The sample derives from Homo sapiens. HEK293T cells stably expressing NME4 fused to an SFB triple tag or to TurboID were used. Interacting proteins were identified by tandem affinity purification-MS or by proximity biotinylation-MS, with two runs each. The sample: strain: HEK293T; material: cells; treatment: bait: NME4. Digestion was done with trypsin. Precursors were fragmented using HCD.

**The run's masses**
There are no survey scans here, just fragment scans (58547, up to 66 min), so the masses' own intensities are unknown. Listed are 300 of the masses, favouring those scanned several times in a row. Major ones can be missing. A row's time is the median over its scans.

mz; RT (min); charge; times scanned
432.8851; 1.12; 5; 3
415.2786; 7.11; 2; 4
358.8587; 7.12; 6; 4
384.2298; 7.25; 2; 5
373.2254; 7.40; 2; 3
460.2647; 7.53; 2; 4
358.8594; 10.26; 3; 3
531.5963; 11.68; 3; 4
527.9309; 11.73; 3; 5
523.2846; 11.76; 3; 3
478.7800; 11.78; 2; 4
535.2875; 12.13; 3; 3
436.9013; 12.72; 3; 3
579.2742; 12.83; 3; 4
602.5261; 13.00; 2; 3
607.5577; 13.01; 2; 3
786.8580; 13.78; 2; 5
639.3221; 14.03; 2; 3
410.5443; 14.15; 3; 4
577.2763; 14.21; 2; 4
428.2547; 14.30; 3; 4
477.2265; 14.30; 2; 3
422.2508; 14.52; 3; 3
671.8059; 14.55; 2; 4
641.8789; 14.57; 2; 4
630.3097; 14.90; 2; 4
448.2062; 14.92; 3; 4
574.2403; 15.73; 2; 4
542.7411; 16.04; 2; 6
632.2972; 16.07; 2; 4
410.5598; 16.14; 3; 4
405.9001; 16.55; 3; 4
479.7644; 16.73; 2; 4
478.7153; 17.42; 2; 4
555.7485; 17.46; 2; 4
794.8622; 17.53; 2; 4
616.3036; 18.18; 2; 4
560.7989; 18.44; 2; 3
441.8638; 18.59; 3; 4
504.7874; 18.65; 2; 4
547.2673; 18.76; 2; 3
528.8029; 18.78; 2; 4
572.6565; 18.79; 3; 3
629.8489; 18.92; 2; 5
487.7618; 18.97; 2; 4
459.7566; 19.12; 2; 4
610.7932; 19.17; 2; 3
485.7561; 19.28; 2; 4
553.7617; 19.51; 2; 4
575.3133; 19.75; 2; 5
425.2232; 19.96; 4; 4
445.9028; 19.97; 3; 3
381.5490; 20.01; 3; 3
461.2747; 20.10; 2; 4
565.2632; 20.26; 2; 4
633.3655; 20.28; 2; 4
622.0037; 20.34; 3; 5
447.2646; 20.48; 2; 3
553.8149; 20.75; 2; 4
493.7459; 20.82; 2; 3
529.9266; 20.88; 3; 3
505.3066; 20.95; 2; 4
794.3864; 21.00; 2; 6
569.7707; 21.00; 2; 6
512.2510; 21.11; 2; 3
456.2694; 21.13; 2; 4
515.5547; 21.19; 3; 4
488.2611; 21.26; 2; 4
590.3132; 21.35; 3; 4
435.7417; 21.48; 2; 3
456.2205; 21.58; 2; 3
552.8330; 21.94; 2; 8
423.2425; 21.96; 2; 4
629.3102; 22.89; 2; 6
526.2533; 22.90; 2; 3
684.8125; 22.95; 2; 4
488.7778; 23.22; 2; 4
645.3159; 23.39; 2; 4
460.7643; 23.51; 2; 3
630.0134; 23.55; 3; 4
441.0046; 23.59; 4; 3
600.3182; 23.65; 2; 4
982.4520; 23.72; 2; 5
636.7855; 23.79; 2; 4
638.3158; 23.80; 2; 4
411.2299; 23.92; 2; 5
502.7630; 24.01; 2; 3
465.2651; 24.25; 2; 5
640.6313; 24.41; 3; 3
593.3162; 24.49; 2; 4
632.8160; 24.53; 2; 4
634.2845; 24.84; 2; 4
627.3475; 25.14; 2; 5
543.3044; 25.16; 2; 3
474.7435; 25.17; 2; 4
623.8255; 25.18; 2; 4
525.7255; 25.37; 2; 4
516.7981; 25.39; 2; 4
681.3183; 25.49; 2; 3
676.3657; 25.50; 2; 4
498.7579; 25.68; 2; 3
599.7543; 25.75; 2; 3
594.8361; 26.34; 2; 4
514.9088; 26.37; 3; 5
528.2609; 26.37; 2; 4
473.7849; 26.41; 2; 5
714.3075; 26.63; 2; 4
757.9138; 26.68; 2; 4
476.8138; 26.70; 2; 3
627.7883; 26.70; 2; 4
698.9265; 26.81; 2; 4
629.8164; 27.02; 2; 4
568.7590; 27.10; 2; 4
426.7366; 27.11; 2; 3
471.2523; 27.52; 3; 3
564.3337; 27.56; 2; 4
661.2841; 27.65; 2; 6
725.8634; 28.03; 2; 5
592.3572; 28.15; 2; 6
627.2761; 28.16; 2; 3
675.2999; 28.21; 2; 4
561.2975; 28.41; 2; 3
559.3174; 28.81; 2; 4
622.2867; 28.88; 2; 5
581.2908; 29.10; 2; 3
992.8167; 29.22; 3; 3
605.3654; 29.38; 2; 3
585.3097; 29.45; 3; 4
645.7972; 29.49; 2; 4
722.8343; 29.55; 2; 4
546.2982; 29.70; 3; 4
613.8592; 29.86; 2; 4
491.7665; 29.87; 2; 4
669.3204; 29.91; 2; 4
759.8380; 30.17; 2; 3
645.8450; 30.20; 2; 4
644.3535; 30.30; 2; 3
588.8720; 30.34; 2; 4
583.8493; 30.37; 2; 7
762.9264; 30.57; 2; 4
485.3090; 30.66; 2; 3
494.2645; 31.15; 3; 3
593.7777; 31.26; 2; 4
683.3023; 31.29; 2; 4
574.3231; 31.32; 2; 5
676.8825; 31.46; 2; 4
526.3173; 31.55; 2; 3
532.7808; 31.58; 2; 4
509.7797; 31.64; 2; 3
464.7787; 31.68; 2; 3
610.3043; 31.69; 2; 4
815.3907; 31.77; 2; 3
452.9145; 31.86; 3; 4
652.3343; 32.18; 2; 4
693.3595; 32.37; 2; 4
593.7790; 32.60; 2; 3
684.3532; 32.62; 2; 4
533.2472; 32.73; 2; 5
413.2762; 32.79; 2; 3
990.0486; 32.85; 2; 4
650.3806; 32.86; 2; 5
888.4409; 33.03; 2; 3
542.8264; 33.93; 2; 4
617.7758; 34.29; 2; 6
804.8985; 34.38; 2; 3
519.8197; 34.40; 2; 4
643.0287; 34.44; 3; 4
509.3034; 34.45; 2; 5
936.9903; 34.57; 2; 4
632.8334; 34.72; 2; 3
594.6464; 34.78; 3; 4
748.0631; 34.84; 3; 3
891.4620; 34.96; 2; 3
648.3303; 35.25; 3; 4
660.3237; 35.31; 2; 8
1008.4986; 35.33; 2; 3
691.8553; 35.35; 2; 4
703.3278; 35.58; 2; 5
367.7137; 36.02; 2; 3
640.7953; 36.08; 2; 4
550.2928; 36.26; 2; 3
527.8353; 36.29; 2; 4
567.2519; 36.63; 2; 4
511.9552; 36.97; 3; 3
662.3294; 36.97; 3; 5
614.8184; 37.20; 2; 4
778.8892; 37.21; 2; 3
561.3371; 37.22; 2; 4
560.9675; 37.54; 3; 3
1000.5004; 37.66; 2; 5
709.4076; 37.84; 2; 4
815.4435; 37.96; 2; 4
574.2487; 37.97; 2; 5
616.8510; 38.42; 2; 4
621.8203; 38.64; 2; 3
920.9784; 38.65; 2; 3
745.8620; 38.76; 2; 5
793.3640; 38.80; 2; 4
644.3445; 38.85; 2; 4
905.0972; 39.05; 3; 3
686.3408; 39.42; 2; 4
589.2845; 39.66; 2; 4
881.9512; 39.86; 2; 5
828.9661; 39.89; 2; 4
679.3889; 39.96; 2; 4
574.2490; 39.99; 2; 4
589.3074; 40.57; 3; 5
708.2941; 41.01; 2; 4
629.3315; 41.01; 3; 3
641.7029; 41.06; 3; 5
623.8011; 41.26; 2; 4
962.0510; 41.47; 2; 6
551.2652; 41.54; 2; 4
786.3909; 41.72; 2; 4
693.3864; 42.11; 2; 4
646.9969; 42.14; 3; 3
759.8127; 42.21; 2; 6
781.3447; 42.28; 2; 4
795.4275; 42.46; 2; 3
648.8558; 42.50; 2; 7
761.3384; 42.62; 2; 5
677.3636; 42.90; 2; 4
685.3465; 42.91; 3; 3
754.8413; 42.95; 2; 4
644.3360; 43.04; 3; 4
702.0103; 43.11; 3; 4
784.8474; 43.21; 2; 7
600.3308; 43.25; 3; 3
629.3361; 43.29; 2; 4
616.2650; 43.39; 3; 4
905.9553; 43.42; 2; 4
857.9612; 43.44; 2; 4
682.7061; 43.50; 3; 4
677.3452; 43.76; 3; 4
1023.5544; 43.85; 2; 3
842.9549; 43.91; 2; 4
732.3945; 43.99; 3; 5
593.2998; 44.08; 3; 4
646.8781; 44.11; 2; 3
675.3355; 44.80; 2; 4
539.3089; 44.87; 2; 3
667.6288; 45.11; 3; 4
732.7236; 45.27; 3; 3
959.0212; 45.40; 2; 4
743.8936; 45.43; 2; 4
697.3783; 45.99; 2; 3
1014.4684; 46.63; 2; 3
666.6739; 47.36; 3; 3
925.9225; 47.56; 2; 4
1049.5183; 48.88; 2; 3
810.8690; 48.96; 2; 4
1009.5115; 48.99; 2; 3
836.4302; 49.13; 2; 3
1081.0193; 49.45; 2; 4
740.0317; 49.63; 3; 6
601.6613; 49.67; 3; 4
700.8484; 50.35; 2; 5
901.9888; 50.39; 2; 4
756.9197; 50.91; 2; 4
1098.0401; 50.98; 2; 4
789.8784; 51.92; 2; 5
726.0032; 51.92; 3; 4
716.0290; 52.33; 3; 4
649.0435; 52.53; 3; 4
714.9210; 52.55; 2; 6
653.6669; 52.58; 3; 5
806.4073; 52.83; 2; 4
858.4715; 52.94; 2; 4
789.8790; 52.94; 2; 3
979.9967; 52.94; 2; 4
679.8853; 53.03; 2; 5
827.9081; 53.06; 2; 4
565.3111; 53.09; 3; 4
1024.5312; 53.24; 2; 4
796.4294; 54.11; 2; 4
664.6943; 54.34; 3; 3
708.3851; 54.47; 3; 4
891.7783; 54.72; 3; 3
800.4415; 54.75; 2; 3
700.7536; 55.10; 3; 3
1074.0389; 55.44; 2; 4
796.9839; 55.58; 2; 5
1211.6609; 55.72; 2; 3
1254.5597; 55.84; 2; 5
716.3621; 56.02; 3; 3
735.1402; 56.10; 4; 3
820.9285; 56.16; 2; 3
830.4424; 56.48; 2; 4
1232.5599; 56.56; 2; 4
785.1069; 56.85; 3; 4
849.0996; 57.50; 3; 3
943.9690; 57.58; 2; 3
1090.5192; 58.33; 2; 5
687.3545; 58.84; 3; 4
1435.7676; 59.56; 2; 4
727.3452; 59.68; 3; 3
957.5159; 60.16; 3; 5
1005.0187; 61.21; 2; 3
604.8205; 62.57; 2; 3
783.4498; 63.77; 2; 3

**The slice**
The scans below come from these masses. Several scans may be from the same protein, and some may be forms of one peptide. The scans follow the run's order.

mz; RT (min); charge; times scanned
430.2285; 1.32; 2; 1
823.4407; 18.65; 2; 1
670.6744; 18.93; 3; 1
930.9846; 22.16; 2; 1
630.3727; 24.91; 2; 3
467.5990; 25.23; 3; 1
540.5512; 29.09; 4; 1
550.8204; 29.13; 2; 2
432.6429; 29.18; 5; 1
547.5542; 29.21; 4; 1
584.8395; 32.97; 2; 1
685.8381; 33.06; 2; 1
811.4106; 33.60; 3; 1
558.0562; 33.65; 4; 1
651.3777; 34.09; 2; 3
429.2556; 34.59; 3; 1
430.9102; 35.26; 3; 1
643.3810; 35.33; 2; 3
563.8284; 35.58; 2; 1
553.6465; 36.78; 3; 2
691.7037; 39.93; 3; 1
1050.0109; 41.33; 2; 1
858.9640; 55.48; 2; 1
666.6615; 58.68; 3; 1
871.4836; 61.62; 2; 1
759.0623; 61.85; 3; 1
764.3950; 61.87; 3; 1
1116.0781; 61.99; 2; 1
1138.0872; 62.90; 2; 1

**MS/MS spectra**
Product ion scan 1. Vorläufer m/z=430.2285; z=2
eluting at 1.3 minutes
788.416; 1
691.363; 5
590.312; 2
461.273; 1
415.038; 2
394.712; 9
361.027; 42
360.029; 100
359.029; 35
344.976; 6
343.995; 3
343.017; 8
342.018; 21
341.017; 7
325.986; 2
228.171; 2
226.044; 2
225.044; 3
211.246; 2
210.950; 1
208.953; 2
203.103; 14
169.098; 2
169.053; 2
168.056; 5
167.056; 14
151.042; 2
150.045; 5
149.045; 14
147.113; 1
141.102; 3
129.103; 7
Likeliest peptide: APTEEGKK (probable, 90%)
Source protein: Small ribosomal subunit protein mS29 (DAP3, P51398)
Matched peaks: 129.103 y1-H2O, 141.102 a2, 147.113 y1, 169.098 b2, 394.712 y7(2+), 461.273 y4, 590.312 y5, 691.363 y6, 788.416 y7

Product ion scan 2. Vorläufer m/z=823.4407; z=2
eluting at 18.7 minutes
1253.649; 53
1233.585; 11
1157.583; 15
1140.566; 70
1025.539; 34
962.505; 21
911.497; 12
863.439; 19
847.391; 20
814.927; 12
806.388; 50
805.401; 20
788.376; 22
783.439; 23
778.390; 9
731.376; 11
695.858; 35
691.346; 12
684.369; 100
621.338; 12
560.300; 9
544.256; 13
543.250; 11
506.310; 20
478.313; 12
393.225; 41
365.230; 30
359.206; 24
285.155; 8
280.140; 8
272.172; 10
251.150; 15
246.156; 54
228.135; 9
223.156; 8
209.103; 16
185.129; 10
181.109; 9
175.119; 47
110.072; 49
Likeliest peptide: IAAHLDNQVPVESPR (confident, 99%)
Source protein: Small ribosomal subunit protein mS29 (DAP3, P51398)
Matched peaks: 110.072 imm H, 175.119 y1, 181.109 AH-CO internal, 185.129 b2, 209.103 AH internal, 223.156 HL-CO internal, 228.135 QV internal, 251.150 HL internal, 272.172 y2, 280.140 AAH internal, 359.206 y3, 365.230 a4, 393.225 b4, 478.313 a5, 506.310 b5, 621.338 b6, 684.369 y6, 695.858 y12(2+), 731.376 y13(2+), 783.439 y7, 814.927 prec-NH3(2+), 863.439 b8, 911.497 y8, 962.505 b9, 1025.539 y9, 1140.566 y10, 1253.649 y11

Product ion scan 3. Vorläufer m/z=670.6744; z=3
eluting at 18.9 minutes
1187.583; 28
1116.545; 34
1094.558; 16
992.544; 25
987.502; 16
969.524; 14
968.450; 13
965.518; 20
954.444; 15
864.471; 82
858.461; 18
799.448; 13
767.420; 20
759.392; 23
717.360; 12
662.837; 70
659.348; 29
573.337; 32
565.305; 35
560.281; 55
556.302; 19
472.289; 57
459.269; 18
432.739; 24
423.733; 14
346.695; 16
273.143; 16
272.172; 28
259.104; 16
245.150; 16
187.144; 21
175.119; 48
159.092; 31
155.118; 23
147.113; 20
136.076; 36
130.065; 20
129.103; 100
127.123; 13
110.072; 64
Likeliest peptide: KLSSWDQAETPGHTPSLR (probable, 90%)
Source protein: Splicing factor 3B subunit 1 (SF3B1, O75533)
Matched peaks: 110.072 imm H, 159.092 imm W, 175.119 y1, 346.695 y6-H2O(2+), 423.733 y8-H2O(2+), 432.739 y8(2+), 472.289 y4, 573.337 y5, 717.360 b6, 767.420 y7, 864.471 y8, 965.518 y9, 1094.558 y10

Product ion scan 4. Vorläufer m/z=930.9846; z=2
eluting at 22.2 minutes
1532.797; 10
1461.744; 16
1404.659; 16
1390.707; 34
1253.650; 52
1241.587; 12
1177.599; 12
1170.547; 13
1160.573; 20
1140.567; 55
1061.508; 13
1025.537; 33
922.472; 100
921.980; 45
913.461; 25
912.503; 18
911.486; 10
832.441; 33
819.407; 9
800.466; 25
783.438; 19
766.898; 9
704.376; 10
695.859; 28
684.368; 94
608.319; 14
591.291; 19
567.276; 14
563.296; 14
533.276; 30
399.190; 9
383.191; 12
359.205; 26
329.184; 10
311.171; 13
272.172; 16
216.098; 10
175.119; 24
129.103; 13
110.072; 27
Compared with scan 2, this peptide measures about 215.09 Da heavier. The peaks in common include scan 2's y2, y3, y6, y7, y9, y10, y11 and y12(2+). Shifted by that mass: that scan's b4 to 608.319 (b6 here), b9 to 1177.599 (b11 here).
Likeliest peptide: QSIAAHLDNQVPVESPR (confident, 99%)
Source protein: Small ribosomal subunit protein mS29 (DAP3, P51398)
Matched peaks: 110.072 imm H, 175.119 y1, 216.098 b2, 272.172 y2, 311.171 b3-H2O, 329.184 b3, 359.205 y3, 383.191 b4-NH3, 591.291 b6-NH3, 608.319 b6, 684.368 y6, 695.859 y12(2+), 704.376 b7-NH3, 766.898 y14(2+), 783.438 y7, 819.407 b8-NH3, 921.980 prec-H2O(2+), 922.472 prec-NH3(2+), 1025.537 y9, 1061.508 b10-NH3, 1140.567 y10, 1160.573 b11-NH3, 1177.599 b11, 1253.650 y11, 1390.707 y12, 1461.744 y13, 1532.797 y14

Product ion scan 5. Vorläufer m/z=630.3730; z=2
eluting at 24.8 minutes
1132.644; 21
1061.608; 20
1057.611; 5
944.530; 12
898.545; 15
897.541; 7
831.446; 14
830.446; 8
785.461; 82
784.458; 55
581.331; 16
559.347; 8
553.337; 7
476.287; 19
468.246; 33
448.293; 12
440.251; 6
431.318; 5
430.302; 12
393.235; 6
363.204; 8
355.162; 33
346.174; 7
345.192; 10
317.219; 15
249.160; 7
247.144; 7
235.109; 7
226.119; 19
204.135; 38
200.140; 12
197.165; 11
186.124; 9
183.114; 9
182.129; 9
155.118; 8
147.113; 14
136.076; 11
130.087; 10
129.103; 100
Likeliest peptide: KAYLPQELLGK (confident, 99%)
Source protein: Small ribosomal subunit protein mS29 (DAP3, P51398)
Matched peaks: 129.103 y1-H2O, 130.087 y1-NH3, 136.076 imm Y, 147.113 y1, 182.129 b2-H2O, 183.114 b2-NH3, 186.124 y2-H2O, 200.140 b2, 204.135 y2, 317.219 y3, 345.192 b3-H2O, 346.174 b3-NH3, 355.162 PQE internal, 363.204 b3, 430.302 y4, 448.293 a4, 468.246 LPQE internal, 476.287 b4, 559.347 y5, 581.331 PQELL internal, 784.458 y7, 830.446 b7, 897.541 y8

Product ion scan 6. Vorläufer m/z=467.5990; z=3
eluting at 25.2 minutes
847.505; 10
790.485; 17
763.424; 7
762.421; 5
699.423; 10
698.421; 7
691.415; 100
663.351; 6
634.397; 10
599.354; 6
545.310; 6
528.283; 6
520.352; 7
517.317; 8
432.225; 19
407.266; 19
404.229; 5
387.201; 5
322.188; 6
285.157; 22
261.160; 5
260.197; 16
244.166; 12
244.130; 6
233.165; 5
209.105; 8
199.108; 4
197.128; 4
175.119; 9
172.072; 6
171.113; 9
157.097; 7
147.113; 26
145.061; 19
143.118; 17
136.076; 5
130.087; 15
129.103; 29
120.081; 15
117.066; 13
Likeliest peptide: QKEPSVLFEVPK (possible, 60%); else none of these (possible, 40%)
Source protein: Synaptotagmin-like protein 4 (SYTL4, Q96C24), if the peptide is right
Matched peaks: 120.081 imm F, 129.103 y1-H2O, 130.087 y1-NH3, 147.113 y1, 244.166 y2

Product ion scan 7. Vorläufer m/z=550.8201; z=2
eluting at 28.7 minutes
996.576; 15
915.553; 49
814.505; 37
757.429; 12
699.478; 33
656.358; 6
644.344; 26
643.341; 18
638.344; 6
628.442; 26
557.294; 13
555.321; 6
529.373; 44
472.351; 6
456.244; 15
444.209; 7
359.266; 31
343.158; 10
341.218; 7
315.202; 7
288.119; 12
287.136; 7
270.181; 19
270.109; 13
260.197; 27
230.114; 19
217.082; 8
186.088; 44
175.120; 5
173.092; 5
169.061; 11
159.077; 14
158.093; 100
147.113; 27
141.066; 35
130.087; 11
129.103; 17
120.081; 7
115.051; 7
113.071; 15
Likeliest peptide: NATDAVGIVLK (confident, 99%)
Source protein: Small ribosomal subunit protein mS29 (DAP3, P51398)
Matched peaks: 129.103 y1-H2O, 130.087 y1-NH3, 147.113 y1, 158.093 a2, 169.061 b2-NH3, 173.092 AT internal, 186.088 b2, 217.082 TD internal, 260.197 y2, 270.109 b3-NH3, 270.181 VGI internal, 287.136 b3, 288.119 ATD internal, 341.218 AVGI internal, 359.266 y3, 472.351 y4, 529.373 y5, 628.442 y6, 699.478 y7, 814.505 y8, 915.553 y9

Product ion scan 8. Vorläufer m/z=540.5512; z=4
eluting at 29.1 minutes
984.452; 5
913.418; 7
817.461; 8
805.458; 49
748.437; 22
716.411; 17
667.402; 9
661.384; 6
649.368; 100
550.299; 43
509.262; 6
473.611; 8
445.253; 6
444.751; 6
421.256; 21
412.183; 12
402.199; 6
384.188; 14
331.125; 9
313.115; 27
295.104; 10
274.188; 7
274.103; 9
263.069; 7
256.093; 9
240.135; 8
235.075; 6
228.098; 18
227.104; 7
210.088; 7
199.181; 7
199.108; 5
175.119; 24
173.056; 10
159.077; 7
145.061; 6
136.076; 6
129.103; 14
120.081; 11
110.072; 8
Likeliest peptide: EDKSPIAPEELALVHNLRK (possible, 60%); else none of these (possible, 40%)
Source protein: Small ribosomal subunit protein mS29 (DAP3, P51398), if the peptide is right
Matched peaks: 110.072 imm H, 129.103 y1-H2O, 473.611 y12(3+), 661.384 y11(2+), 667.402 y5
Looks chimeric with: DGTGVVEFVR, charge 2, m/z 539.78; its peaks: 173.056 b2, 175.119 y1, 274.103 b3, 274.188 y2, 331.125 b4, 421.256 y3, 550.299 y4, 649.368 y5, 748.437 y6, 805.458 y7

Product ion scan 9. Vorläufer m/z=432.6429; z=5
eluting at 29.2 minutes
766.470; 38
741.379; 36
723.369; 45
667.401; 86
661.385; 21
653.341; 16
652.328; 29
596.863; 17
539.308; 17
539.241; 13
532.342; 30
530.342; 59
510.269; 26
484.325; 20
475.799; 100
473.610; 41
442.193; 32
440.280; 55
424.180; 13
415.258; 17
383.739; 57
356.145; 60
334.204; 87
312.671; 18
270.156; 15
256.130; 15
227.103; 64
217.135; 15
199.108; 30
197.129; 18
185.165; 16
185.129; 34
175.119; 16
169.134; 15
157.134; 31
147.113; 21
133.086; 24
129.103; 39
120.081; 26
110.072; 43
Likeliest peptide: EDKSPIAPEELALVHNLRK (confident, 99%)
Source protein: Small ribosomal subunit protein mS29 (DAP3, P51398)
Matched peaks: 110.072 imm H, 129.103 y1-H2O, 147.113 y1, 157.134 IA-CO internal, 185.129 IA internal, 199.108 PE-CO internal, 227.103 PE internal, 334.204 y5(2+), 356.145 b3-NH3, 383.739 y6(2+), 440.280 y7(2+), 442.193 b4-H2O, 473.610 y12(3+), 475.799 y8(2+), 530.342 y4, 532.342 y9(2+), 596.863 y10(2+), 652.328 b6-H2O, 661.385 y11(2+), 667.401 y5, 723.369 b7-H2O, 741.379 b7, 766.470 y6

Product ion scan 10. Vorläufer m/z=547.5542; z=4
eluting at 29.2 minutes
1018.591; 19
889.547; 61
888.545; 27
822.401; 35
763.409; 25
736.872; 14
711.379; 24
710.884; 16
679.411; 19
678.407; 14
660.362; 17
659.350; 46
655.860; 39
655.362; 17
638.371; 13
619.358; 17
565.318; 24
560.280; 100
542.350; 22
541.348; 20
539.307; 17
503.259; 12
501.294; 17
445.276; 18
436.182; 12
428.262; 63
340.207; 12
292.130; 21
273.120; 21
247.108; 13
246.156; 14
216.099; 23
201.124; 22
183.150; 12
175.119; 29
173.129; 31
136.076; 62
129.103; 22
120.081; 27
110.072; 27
Likeliest peptide: REDKSPIAPEELALVHNLR (possible, 60%); else none of these (possible, 40%)
Source protein: Small ribosomal subunit protein mS29 (DAP3, P51398), if the peptide is right
Matched peaks: 110.072 imm H, 175.119 y1, 539.307 y4, 638.371 y5
Looks chimeric with: LSQYQEPLHLPGVR, charge 3, m/z 546.30; its peaks: 201.124 b2, 428.262 y4, 541.348 y5, 678.407 y6, 888.545 y8

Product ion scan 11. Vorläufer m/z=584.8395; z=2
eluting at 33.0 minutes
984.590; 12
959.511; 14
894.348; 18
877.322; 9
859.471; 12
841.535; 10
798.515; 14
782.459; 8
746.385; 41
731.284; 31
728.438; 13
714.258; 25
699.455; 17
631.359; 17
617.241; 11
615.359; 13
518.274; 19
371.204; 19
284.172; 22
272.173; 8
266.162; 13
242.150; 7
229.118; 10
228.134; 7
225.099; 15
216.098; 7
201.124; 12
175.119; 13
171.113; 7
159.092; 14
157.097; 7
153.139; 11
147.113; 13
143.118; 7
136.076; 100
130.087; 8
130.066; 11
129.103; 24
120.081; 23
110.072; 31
Likeliest peptide: SPGEVLALVQR (probable, 90%)
Source protein: HAUS augmin-like complex subunit 5 (HAUS5, O94927)
Matched peaks: 157.097 a2, 175.119 y1, 699.455 y6, 798.515 y7, 984.590 y9

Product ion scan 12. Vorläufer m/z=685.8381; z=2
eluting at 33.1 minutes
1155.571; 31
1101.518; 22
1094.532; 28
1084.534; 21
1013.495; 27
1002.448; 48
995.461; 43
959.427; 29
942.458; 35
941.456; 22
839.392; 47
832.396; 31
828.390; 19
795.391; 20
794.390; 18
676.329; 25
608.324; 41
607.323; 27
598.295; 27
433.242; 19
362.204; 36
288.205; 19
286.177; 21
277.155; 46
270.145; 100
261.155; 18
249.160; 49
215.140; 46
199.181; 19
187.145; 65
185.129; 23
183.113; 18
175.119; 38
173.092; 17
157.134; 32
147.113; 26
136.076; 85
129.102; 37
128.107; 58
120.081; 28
Likeliest peptide: IYVYSFPDNPR (probable, 90%)
Source protein: WD repeat domain phosphoinositide-interacting protein 4 (WDR45, Q9Y484)
Matched peaks: 120.081 imm F, 136.076 imm Y, 175.119 y1, 249.160 a2, 277.155 b2, 598.295 y5, 832.396 y7, 995.461 y8, 1094.532 y9

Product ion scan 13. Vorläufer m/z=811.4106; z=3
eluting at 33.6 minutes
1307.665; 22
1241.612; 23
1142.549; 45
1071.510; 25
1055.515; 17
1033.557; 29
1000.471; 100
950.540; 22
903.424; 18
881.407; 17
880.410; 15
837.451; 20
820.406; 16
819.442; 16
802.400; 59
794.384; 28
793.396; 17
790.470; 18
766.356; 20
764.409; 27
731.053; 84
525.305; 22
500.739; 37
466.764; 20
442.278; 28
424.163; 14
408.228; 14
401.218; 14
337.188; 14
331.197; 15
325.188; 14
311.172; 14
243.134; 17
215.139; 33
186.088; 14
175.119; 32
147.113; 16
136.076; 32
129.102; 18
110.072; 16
Likeliest peptide: unassigned

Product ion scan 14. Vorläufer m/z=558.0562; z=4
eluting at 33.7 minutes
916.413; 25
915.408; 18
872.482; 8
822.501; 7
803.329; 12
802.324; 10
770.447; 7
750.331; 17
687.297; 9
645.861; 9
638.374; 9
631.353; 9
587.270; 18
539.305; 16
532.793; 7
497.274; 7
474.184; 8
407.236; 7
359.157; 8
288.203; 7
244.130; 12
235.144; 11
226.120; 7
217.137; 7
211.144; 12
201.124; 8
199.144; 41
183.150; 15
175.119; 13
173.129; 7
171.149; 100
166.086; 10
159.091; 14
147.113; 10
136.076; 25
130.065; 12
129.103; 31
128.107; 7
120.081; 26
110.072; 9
Likeliest peptide: [Acetyl]-REDKSPIAPEELALVHNLR (unlikely, 25%); else none of these (likely, 75%)
Source protein: Small ribosomal subunit protein mS29 (DAP3, P51398), if the peptide is right
Matched peaks: 110.072 imm H, 175.119 y1, 288.203 y2, 539.305 y4, 638.374 y5, 645.861 y11(2+), 822.501 y7

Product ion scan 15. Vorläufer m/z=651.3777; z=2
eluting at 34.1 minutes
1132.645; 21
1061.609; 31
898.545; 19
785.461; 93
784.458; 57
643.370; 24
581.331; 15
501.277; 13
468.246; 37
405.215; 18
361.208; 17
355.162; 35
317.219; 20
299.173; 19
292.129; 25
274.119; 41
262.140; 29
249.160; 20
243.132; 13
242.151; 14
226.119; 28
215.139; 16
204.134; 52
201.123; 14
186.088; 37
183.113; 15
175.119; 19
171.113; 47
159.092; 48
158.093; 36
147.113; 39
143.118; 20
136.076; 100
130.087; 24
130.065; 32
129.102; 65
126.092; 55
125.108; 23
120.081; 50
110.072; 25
Against scan 5, this peptide measures about 42.01 Da heavier. Recurring here: scan 5's y1, y2, y3 and y7. Moved by the same mass: scan 5's b2 to 242.151, b3 to 405.215.
Likeliest peptide: [Acetyl]-KAYLPQELLGK (likely, 80%); else none of these (unlikely, 20%)
Source protein: Small ribosomal subunit protein mS29 (DAP3, P51398), if the peptide is right
Matched peaks: 129.102 y1-H2O, 130.087 y1-NH3, 136.076 imm Y, 143.118 a1, 147.113 y1, 171.113 b1, 204.134 y2, 242.151 b2, 299.173 b5-H2O(2+), 317.219 y3, 355.162 PQE internal, 405.215 b3, 468.246 LPQE internal, 501.277 b4-NH3, 581.331 PQELL internal, 784.458 y7

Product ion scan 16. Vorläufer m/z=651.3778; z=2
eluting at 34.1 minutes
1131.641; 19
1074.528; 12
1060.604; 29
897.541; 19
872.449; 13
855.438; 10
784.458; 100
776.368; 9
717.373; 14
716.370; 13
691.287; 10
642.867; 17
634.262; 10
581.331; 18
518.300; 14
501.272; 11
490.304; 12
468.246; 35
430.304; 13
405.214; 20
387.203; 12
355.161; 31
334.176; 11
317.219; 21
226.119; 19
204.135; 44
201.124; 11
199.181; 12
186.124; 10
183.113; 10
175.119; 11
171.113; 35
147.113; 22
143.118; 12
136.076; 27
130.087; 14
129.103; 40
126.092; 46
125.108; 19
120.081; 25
Against scan 5, the neutral mass is about 42.01 Da heavier. Shared peaks include that scan's y1, y2, y3, y4, y7 and y8. Moved by the same mass: that scan's b3 to 405.214, b4 to 518.300, b7 to 872.449.
Likeliest peptide: [Acetyl]-KAYLPQELLGK (probable, 90%)
Source protein: Small ribosomal subunit protein mS29 (DAP3, P51398)
Matched peaks: 129.103 y1-H2O, 130.087 y1-NH3, 136.076 imm Y, 143.118 a1, 147.113 y1, 171.113 b1, 186.124 y2-H2O, 204.135 y2, 226.119 PQ internal, 317.219 y3, 355.161 PQE internal, 387.203 b3-H2O, 405.214 b3, 430.304 y4, 468.246 LPQE internal, 490.304 a4, 501.272 b4-NH3, 518.300 b4, 581.331 PQELL internal, 642.867 prec-NH3(2+), 784.458 y7, 872.449 b7, 897.541 y8, 1060.604 y9, 1131.641 y10

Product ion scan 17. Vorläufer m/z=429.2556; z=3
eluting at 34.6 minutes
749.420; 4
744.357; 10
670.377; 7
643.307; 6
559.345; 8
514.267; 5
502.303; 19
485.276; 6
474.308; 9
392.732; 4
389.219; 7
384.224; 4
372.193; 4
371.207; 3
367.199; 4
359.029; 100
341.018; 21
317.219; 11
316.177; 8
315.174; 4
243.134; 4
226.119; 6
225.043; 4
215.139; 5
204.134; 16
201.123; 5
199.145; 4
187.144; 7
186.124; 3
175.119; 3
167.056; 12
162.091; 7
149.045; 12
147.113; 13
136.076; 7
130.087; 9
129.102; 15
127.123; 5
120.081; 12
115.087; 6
Compared with scan 5, the neutral mass is about 26.01 Da heavier. The peaks in common include that scan's y1, y2, y3 and y5. Moved by the same mass: scan 5's b3 to 389.219, b4 to 502.303.
Likeliest peptide: [Delta:H(2)C(2)]-KAYLPQELLGK (likely, 65%); else none of these (unlikely, 35%)
Source protein: Small ribosomal subunit protein mS29 (DAP3, P51398), if the peptide is right
Matched peaks: 127.123 a1, 129.102 y1-H2O, 130.087 y1-NH3, 136.076 imm Y, 147.113 y1, 186.124 y2-H2O, 204.134 y2, 317.219 y3, 371.207 b3-H2O, 372.193 b3-NH3, 389.219 b3, 392.732 y7(2+), 474.308 a4, 485.276 b8(2+), 502.303 b4, 559.345 y5, 670.377 y6-NH3

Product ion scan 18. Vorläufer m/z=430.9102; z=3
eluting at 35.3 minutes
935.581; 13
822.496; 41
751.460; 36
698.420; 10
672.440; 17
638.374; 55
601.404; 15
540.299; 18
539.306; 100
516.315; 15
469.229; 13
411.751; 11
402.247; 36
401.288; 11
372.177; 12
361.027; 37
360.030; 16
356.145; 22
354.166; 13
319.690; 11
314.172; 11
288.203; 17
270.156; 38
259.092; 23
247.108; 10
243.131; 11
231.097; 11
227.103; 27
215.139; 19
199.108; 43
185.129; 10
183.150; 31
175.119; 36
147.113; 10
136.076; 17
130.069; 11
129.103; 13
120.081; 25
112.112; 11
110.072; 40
Likeliest peptide: PEELALVHNLR (confident, 99%)
Source protein: Small ribosomal subunit protein mS29 (DAP3, P51398)
Matched peaks: 110.072 imm H, 175.119 y1, 185.129 LA internal, 199.108 a2, 227.103 b2, 231.097 EE-CO internal, 259.092 EE internal, 270.156 y4(2+), 288.203 y2, 314.172 ELA internal, 319.690 y5(2+), 354.166 EEL-H2O internal, 356.145 b3, 372.177 EEL internal, 402.247 y3, 411.751 y7(2+), 469.229 b4, 539.306 y4, 638.374 y5, 751.460 y6, 822.496 y7, 935.581 y8

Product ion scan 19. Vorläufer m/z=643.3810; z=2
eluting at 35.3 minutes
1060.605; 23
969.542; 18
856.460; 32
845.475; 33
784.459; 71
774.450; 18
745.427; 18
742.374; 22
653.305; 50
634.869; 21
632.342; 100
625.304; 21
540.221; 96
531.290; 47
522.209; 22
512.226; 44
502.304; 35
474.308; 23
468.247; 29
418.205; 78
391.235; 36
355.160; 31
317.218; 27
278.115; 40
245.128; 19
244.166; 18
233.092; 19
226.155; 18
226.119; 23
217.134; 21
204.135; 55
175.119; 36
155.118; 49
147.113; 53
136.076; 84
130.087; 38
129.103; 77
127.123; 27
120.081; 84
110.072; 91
Against scan 5, this peptide measures about 26.02 Da heavier. Shared peaks include that scan's y1, y2, y3 and y7. Moved by the same mass: that scan's b2 to 226.155, b4 to 502.304, b7 to 856.460.
Likeliest peptide: [Delta:H(2)C(2)]-KAYLPQELLGK (likely, 80%); else none of these (unlikely, 20%)
Source protein: Small ribosomal subunit protein mS29 (DAP3, P51398), if the peptide is right
Matched peaks: 127.123 a1, 129.103 y1-H2O, 130.087 y1-NH3, 136.076 imm Y, 147.113 y1, 155.118 b1, 204.135 y2, 226.155 b2, 317.218 y3, 355.160 PQE internal, 468.247 LPQE internal, 474.308 a4, 502.304 b4, 634.869 prec-NH3(2+), 784.459 y7, 856.460 b7, 969.542 b8, 1060.605 y9

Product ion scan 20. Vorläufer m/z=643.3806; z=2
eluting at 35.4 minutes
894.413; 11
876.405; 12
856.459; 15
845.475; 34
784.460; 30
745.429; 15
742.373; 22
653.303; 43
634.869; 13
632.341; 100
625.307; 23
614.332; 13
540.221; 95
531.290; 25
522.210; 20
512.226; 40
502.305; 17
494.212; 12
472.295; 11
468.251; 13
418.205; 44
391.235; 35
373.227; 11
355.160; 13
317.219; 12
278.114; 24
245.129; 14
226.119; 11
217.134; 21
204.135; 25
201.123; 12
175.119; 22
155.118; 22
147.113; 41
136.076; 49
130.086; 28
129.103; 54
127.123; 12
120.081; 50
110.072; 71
Likeliest peptide: [Delta:H(2)C(2)]-KAYLPQELLGK (possible, 40%); else none of these (possible, 60%)
Source protein: Small ribosomal subunit protein mS29 (DAP3, P51398), if the peptide is right
Matched peaks: 127.123 a1, 129.103 y1-H2O, 130.086 y1-NH3, 136.076 imm Y, 147.113 y1, 155.118 b1, 204.135 y2, 317.219 y3, 355.160 PQE internal, 502.305 b4, 634.869 prec-NH3(2+), 784.460 y7, 856.459 b7

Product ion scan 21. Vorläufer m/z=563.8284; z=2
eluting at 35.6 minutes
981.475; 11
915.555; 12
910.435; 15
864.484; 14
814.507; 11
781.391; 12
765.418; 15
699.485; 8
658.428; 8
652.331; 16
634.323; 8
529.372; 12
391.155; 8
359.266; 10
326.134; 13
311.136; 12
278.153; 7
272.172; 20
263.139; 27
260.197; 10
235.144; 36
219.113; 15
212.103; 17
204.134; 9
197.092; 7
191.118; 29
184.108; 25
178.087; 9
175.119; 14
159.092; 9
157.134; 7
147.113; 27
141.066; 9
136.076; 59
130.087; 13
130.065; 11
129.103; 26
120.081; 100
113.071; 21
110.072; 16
Compared with scan 7, this peptide measures about 26.02 Da heavier. Recurring here: that scan's y1, y2, y3, y5, y7, y8 and y9. Shifted by that mass: that scan's b2 to 212.103.
Likeliest peptide: [Delta:H(2)C(2)]-NATDAVGIVLK (probable, 85%); else none of these (unlikely, 15%)
Source protein: Small ribosomal subunit protein mS29 (DAP3, P51398)
Matched peaks: 113.071 a1, 129.103 y1-H2O, 130.087 y1-NH3, 141.066 b1, 147.113 y1, 184.108 a2, 212.103 b2, 260.197 y2, 359.266 y3, 529.372 y5, 699.485 y7, 814.507 y8, 915.555 y9

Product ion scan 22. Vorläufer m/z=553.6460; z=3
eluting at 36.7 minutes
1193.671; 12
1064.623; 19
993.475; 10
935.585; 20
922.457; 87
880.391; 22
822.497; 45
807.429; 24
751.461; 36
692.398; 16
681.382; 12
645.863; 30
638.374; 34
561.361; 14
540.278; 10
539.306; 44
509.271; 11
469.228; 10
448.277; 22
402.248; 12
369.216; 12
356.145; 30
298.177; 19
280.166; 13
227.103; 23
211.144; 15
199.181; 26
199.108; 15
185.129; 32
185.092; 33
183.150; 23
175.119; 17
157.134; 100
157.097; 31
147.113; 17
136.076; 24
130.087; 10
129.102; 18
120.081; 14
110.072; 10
Compared with scan 18, the neutral mass is about 368.21 Da heavier. The peaks in common include scan 18's y1, y3, y4, y5, y6, y7 and y8.
Likeliest peptide: SPIAPEELALVHNLR (confident, 99%)
Source protein: Small ribosomal subunit protein mS29 (DAP3, P51398)
Matched peaks: 110.072 imm H, 157.097 a2, 175.119 y1, 183.150 PI-CO internal, 185.092 b2, 199.108 PE-CO internal, 211.144 PI internal, 227.103 PE internal, 280.166 b3-H2O, 298.177 b3, 356.145 PEE internal, 369.216 b4, 402.248 y3, 469.228 PEEL internal, 539.306 y4, 638.374 y5, 645.863 y11(2+), 681.382 y12(2+), 751.461 y6, 822.497 y7, 935.585 y8, 1064.623 y9, 1193.671 y10
Looks chimeric with: ALDDMISTLK, charge 2, m/z 553.79; its peaks: 147.113 y1, 185.129 b2, 448.277 y4, 561.361 y5, 692.398 y6, 807.429 y7, 922.457 y8

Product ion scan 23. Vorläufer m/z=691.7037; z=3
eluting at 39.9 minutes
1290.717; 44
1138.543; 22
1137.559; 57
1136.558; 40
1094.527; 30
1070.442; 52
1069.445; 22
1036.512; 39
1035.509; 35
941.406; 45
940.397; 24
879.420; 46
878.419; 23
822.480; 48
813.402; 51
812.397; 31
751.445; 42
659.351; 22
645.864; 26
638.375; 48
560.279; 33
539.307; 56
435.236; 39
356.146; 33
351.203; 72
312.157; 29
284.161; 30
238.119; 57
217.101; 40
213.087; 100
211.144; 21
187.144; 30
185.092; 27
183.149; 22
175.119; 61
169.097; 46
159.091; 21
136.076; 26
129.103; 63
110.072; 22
Likeliest peptide: [Acetyl]-EDKSPIAPEELALVHNLR (unlikely, 30%); else none of these (likely, 70%)
Source protein: Small ribosomal subunit protein mS29 (DAP3, P51398), if the peptide is right
Matched peaks: 110.072 imm H, 175.119 y1, 356.146 PEE internal, 539.307 y4, 638.375 y5, 645.864 y11(2+), 1290.717 y11

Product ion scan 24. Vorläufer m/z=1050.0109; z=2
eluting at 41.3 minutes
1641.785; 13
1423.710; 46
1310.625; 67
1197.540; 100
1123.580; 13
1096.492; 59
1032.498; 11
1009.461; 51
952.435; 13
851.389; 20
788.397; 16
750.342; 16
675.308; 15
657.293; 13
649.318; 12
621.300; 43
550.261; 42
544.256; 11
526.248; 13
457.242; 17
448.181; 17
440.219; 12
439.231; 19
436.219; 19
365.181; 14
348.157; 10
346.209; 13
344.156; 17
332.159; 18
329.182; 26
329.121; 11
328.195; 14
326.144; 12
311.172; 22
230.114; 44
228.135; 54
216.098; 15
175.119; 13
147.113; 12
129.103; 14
Likeliest peptide: unidentified

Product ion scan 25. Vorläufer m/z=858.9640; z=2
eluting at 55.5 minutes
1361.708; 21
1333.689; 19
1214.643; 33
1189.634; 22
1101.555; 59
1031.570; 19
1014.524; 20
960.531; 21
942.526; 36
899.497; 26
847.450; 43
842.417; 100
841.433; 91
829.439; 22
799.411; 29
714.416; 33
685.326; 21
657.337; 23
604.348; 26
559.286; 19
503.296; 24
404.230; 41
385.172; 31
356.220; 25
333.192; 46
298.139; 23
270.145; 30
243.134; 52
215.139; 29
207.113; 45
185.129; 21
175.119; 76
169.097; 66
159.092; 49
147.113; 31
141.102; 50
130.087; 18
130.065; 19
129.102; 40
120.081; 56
Likeliest peptide: ELLFLSN[Deamidated]ANPSLLER (possible, 60%); else ELLFLSNAN[Deamidated]PSLLER (unlikely, 35%)
The fragments leave the site open.
Source protein: Small ribosomal subunit protein mS29 (DAP3, P51398)
Matched peaks for the leading candidate: 120.081 imm F, 175.119 y1, 215.139 a2, 243.134 b2, 356.220 b3, 714.416 y6, 899.497 y8, 1014.524 y9, 1101.555 y10, 1214.643 y11, 1361.708 y12

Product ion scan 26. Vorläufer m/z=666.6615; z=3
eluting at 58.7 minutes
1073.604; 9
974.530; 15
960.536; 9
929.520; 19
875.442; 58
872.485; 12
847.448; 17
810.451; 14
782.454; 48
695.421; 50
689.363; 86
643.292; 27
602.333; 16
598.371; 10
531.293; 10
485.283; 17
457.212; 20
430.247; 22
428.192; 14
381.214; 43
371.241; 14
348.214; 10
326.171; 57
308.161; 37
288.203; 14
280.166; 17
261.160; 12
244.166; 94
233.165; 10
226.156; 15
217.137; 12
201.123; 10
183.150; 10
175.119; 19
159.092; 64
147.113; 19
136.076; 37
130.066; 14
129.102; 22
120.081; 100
Likeliest peptide: ATEN[Deamidated]DIYNFFSPLNPVR (unlikely, 35%); else ATENDIYN[Deamidated]FFSPLNPVR (unlikely, 30%); else ATENDIYNFFSPLNPVR selected as M+1 (unlikely, 15%); else none of these (unlikely, 20%)
Source protein: Heterogeneous nuclear ribonucleoprotein H (HNRNPH1, P31943) (or a close relative)
Matched peaks for the leading candidate: 120.081 imm F, 136.076 imm Y, 175.119 y1, 348.214 y6(2+), 371.241 y3, 485.283 y4, 598.371 y5, 695.421 y6, 782.454 y7, 929.520 y8

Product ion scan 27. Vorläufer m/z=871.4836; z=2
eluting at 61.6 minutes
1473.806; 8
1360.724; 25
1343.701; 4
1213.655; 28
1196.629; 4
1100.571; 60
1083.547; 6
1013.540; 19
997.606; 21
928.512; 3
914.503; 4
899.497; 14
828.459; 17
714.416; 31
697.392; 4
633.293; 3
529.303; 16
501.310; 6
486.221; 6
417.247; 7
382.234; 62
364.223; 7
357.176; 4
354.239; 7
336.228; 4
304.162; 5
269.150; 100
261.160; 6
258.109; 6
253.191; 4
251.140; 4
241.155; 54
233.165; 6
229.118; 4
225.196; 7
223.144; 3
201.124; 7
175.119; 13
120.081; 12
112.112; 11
Likeliest peptide: [Delta:H(2)C(2)]-ELLFLSNANPSLLER (probable, 85%); else none of these (unlikely, 15%)
Source protein: Small ribosomal subunit protein mS29 (DAP3, P51398)
Matched peaks: 120.081 imm F, 175.119 y1, 201.124 LS internal, 233.165 LF-CO internal, 241.155 a2, 251.140 b2-H2O, 261.160 LF internal, 269.150 b2, 304.162 y2, 354.239 a3, 364.223 b3-H2O, 382.234 b3, 417.247 y3, 501.310 a4, 529.303 b4, 697.392 y6-NH3, 714.416 y6, 828.459 y7, 899.497 y8, 914.503 b8, 1013.540 y9, 1083.547 y10-NH3, 1100.571 y10, 1196.629 y11-NH3, 1213.655 y11, 1343.701 y12-NH3, 1360.724 y12, 1473.806 y13

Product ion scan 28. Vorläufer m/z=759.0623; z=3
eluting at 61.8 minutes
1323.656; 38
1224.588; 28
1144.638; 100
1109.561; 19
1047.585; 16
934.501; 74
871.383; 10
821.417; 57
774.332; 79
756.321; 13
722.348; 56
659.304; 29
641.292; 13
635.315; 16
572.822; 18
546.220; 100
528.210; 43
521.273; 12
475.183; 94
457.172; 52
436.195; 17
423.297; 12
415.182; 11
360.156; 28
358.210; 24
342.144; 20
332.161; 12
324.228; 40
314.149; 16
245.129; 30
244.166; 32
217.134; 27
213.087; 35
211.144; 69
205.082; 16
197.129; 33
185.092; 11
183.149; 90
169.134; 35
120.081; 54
Likeliest peptide: [Delta:H(2)C(2)]-EGFDALDPFIPILVSNYNPK (likely, 80%); else none of these (unlikely, 20%)
Source protein: Small ribosomal subunit protein mS29 (DAP3, P51398), if the peptide is right
Matched peaks: 120.081 imm F, 183.149 IP-CO internal, 185.092 a2, 211.144 IP internal, 213.087 b2, 217.134 PF-CO internal, 244.166 y2, 245.129 PF internal, 324.228 IPI internal, 332.161 a3, 342.144 b3-H2O, 358.210 y3, 360.156 b3, 415.182 DALD internal, 423.297 PILV internal, 457.172 b4-H2O, 475.183 b4, 521.273 y4, 528.210 b5-H2O, 546.220 b5, 572.822 y10(2+), 635.315 y5, 641.292 b6-H2O, 659.304 b6, 722.348 y6, 756.321 b7-H2O, 774.332 b7, 821.417 y7, 871.383 b8, 934.501 y8, 1047.585 y9, 1144.638 y10, 1323.656 b12-H2O

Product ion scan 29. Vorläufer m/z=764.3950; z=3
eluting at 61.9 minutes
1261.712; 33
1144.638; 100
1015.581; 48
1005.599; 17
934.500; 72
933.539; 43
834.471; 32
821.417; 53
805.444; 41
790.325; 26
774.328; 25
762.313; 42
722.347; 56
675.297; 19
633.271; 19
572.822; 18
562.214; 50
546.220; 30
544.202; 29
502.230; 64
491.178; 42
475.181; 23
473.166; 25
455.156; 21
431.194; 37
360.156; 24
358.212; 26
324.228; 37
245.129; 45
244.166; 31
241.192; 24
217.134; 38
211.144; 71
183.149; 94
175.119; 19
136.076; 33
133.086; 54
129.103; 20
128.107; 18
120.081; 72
Likeliest peptide: [Acetyl]-EGFDALDPFIPILVSNYNPK (probable, 85%); else none of these (unlikely, 15%)
Source protein: Small ribosomal subunit protein mS29 (DAP3, P51398)
Matched peaks: 120.081 imm F, 129.103 y1-H2O, 136.076 imm Y, 183.149 IP-CO internal, 211.144 IP internal, 217.134 PF-CO internal, 244.166 y2, 245.129 PF internal, 324.228 IPI internal, 358.212 y3, 360.156 DPF internal, 473.166 b4-H2O, 491.178 b4, 544.202 b5-H2O, 562.214 b5, 572.822 y10(2+), 675.297 b6, 722.347 y6, 790.325 b7, 821.417 y7, 934.500 y8, 1144.638 y10

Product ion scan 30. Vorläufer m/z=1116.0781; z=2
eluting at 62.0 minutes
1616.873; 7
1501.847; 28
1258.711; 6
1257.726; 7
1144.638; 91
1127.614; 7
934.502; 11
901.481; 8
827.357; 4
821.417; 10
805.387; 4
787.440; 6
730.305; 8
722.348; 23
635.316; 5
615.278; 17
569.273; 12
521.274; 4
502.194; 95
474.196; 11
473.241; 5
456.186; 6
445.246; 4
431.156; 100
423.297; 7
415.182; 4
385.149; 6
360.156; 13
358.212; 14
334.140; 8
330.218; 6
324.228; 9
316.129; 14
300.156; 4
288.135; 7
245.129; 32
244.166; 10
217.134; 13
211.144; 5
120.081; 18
Against scan 29, the neutral mass is about 60.02 Da lighter. The peaks in common include that scan's y2, y3, y6, y7, y8 and y10. Shifted by that mass: scan 29's b4 to 431.156, b5 to 502.194, b6 to 615.278, b7 to 730.305.
Likeliest peptide: EGFD[Dehydrated]ALDPFIPILVSNYNPK (likely, 65%); else EGFDALD[Dehydrated]PFIPILVSNYNPK (unlikely, 15%); else none of these (unlikely, 20%)
The fragments leave the site open.
Source protein: Small ribosomal subunit protein mS29 (DAP3, P51398), if the peptide is right
Matched peaks for the leading candidate: 120.081 imm F, 211.144 IP internal, 217.134 PF-CO internal, 244.166 y2, 245.129 PF internal, 300.156 ALD internal, 316.129 b3-H2O, 324.228 IPI internal, 334.140 b3, 358.212 y3, 360.156 DPF internal, 423.297 PILV internal, 431.156 b4, 473.241 LDPF internal, 474.196 a5, 502.194 b5, 521.274 y4, 615.278 b6, 635.316 y5, 722.348 y6, 730.305 b7, 821.417 y7, 827.357 b8, 934.502 y8, 1127.614 y10-NH3, 1144.638 y10, 1257.726 y11, 1501.847 y13, 1616.873 y14

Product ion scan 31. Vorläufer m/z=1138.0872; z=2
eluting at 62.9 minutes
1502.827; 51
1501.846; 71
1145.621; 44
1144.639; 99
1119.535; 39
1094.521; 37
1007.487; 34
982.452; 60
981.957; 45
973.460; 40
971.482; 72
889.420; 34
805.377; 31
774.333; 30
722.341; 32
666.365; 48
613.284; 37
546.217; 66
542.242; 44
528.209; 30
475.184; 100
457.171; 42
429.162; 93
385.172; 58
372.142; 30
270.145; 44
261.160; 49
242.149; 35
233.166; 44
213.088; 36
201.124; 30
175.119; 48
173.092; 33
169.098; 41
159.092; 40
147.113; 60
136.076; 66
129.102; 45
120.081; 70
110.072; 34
Likeliest peptide: [Delta:H(2)C(2)]-EGFDALDPFIPILVSNYNPK (possible, 40%); else none of these (possible, 60%)
Source protein: Small ribosomal subunit protein mS29 (DAP3, P51398), if the peptide is right
Matched peaks: 120.081 imm F, 129.102 y1-H2O, 136.076 imm Y, 147.113 y1, 213.088 b2, 457.171 b4-H2O, 475.184 b4, 528.209 b5-H2O, 546.217 b5, 774.333 b7, 1144.639 y10, 1501.846 y13

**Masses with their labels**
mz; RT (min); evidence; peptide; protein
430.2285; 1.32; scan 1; APTEEGKK; DAP3
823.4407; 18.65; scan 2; IAAHLDNQVPVESPR; DAP3
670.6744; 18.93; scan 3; KLSSWDQAETPGHTPSLR; SF3B1
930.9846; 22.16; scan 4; QSIAAHLDNQVPVESPR; DAP3
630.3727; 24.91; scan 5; KAYLPQELLGK; DAP3
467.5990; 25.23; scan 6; QKEPSVLFEVPK (uncertain); SYTL4, if the peptide is right
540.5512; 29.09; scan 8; EDKSPIAPEELALVHNLRK (uncertain); DAP3, if the peptide is right
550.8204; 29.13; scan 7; NATDAVGIVLK; DAP3
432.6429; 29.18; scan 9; EDKSPIAPEELALVHNLRK; DAP3
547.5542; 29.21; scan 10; REDKSPIAPEELALVHNLR (uncertain); DAP3, if the peptide is right
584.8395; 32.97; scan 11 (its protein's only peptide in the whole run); SPGEVLALVQR; HAUS5 (rests on one peptide)
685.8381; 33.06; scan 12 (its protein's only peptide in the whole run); IYVYSFPDNPR; WDR45 (rests on one peptide)
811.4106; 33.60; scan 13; not assigned; -
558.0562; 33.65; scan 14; [Acetyl]-REDKSPIAPEELALVHNLR (only a guess); DAP3, if the peptide is right
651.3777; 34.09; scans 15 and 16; [Acetyl]-KAYLPQELLGK; DAP3
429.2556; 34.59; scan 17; [Delta:H(2)C(2)]-KAYLPQELLGK (uncertain); DAP3, if the peptide is right
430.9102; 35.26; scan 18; PEELALVHNLR; DAP3
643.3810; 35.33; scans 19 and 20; [Delta:H(2)C(2)]-KAYLPQELLGK (uncertain); DAP3, if the peptide is right
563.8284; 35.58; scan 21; [Delta:H(2)C(2)]-NATDAVGIVLK; DAP3
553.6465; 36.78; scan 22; SPIAPEELALVHNLR; DAP3
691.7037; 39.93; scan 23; [Acetyl]-EDKSPIAPEELALVHNLR (only a guess); DAP3, if the peptide is right
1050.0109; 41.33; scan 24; not assigned; -
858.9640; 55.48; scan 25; ELLFLSN[Deamidated]ANPSLLER (site uncertain); DAP3
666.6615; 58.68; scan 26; ATEN[Deamidated]DIYNFFSPLNPVR (modification uncertain); HNRNPH1 (or a close relative)
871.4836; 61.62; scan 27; [Delta:H(2)C(2)]-ELLFLSNANPSLLER; DAP3
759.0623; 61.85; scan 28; [Delta:H(2)C(2)]-EGFDALDPFIPILVSNYNPK (uncertain); DAP3, if the peptide is right
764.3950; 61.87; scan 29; [Acetyl]-EGFDALDPFIPILVSNYNPK; DAP3
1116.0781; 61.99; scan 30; EGFD[Dehydrated]ALDPFIPILVSNYNPK (uncertain); DAP3, if the peptide is right
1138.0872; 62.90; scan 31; [Delta:H(2)C(2)]-EGFDALDPFIPILVSNYNPK (only a guess); DAP3, if the peptide is right

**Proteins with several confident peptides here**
- Scans 1, 2, 4, 5, 7, 9, 16, 18, 21, 22, 25, 27 and 29: 10 peptides of Small ribosomal subunit protein mS29 (DAP3, P51398). These scans cover residues 30-46, 235-245, 277-295, 321-351 and 371-393 of its 398 residues. Scans 8, 10, 14, 15, 17, 19, 20, 23, 28, 30 and 31 may belong here too.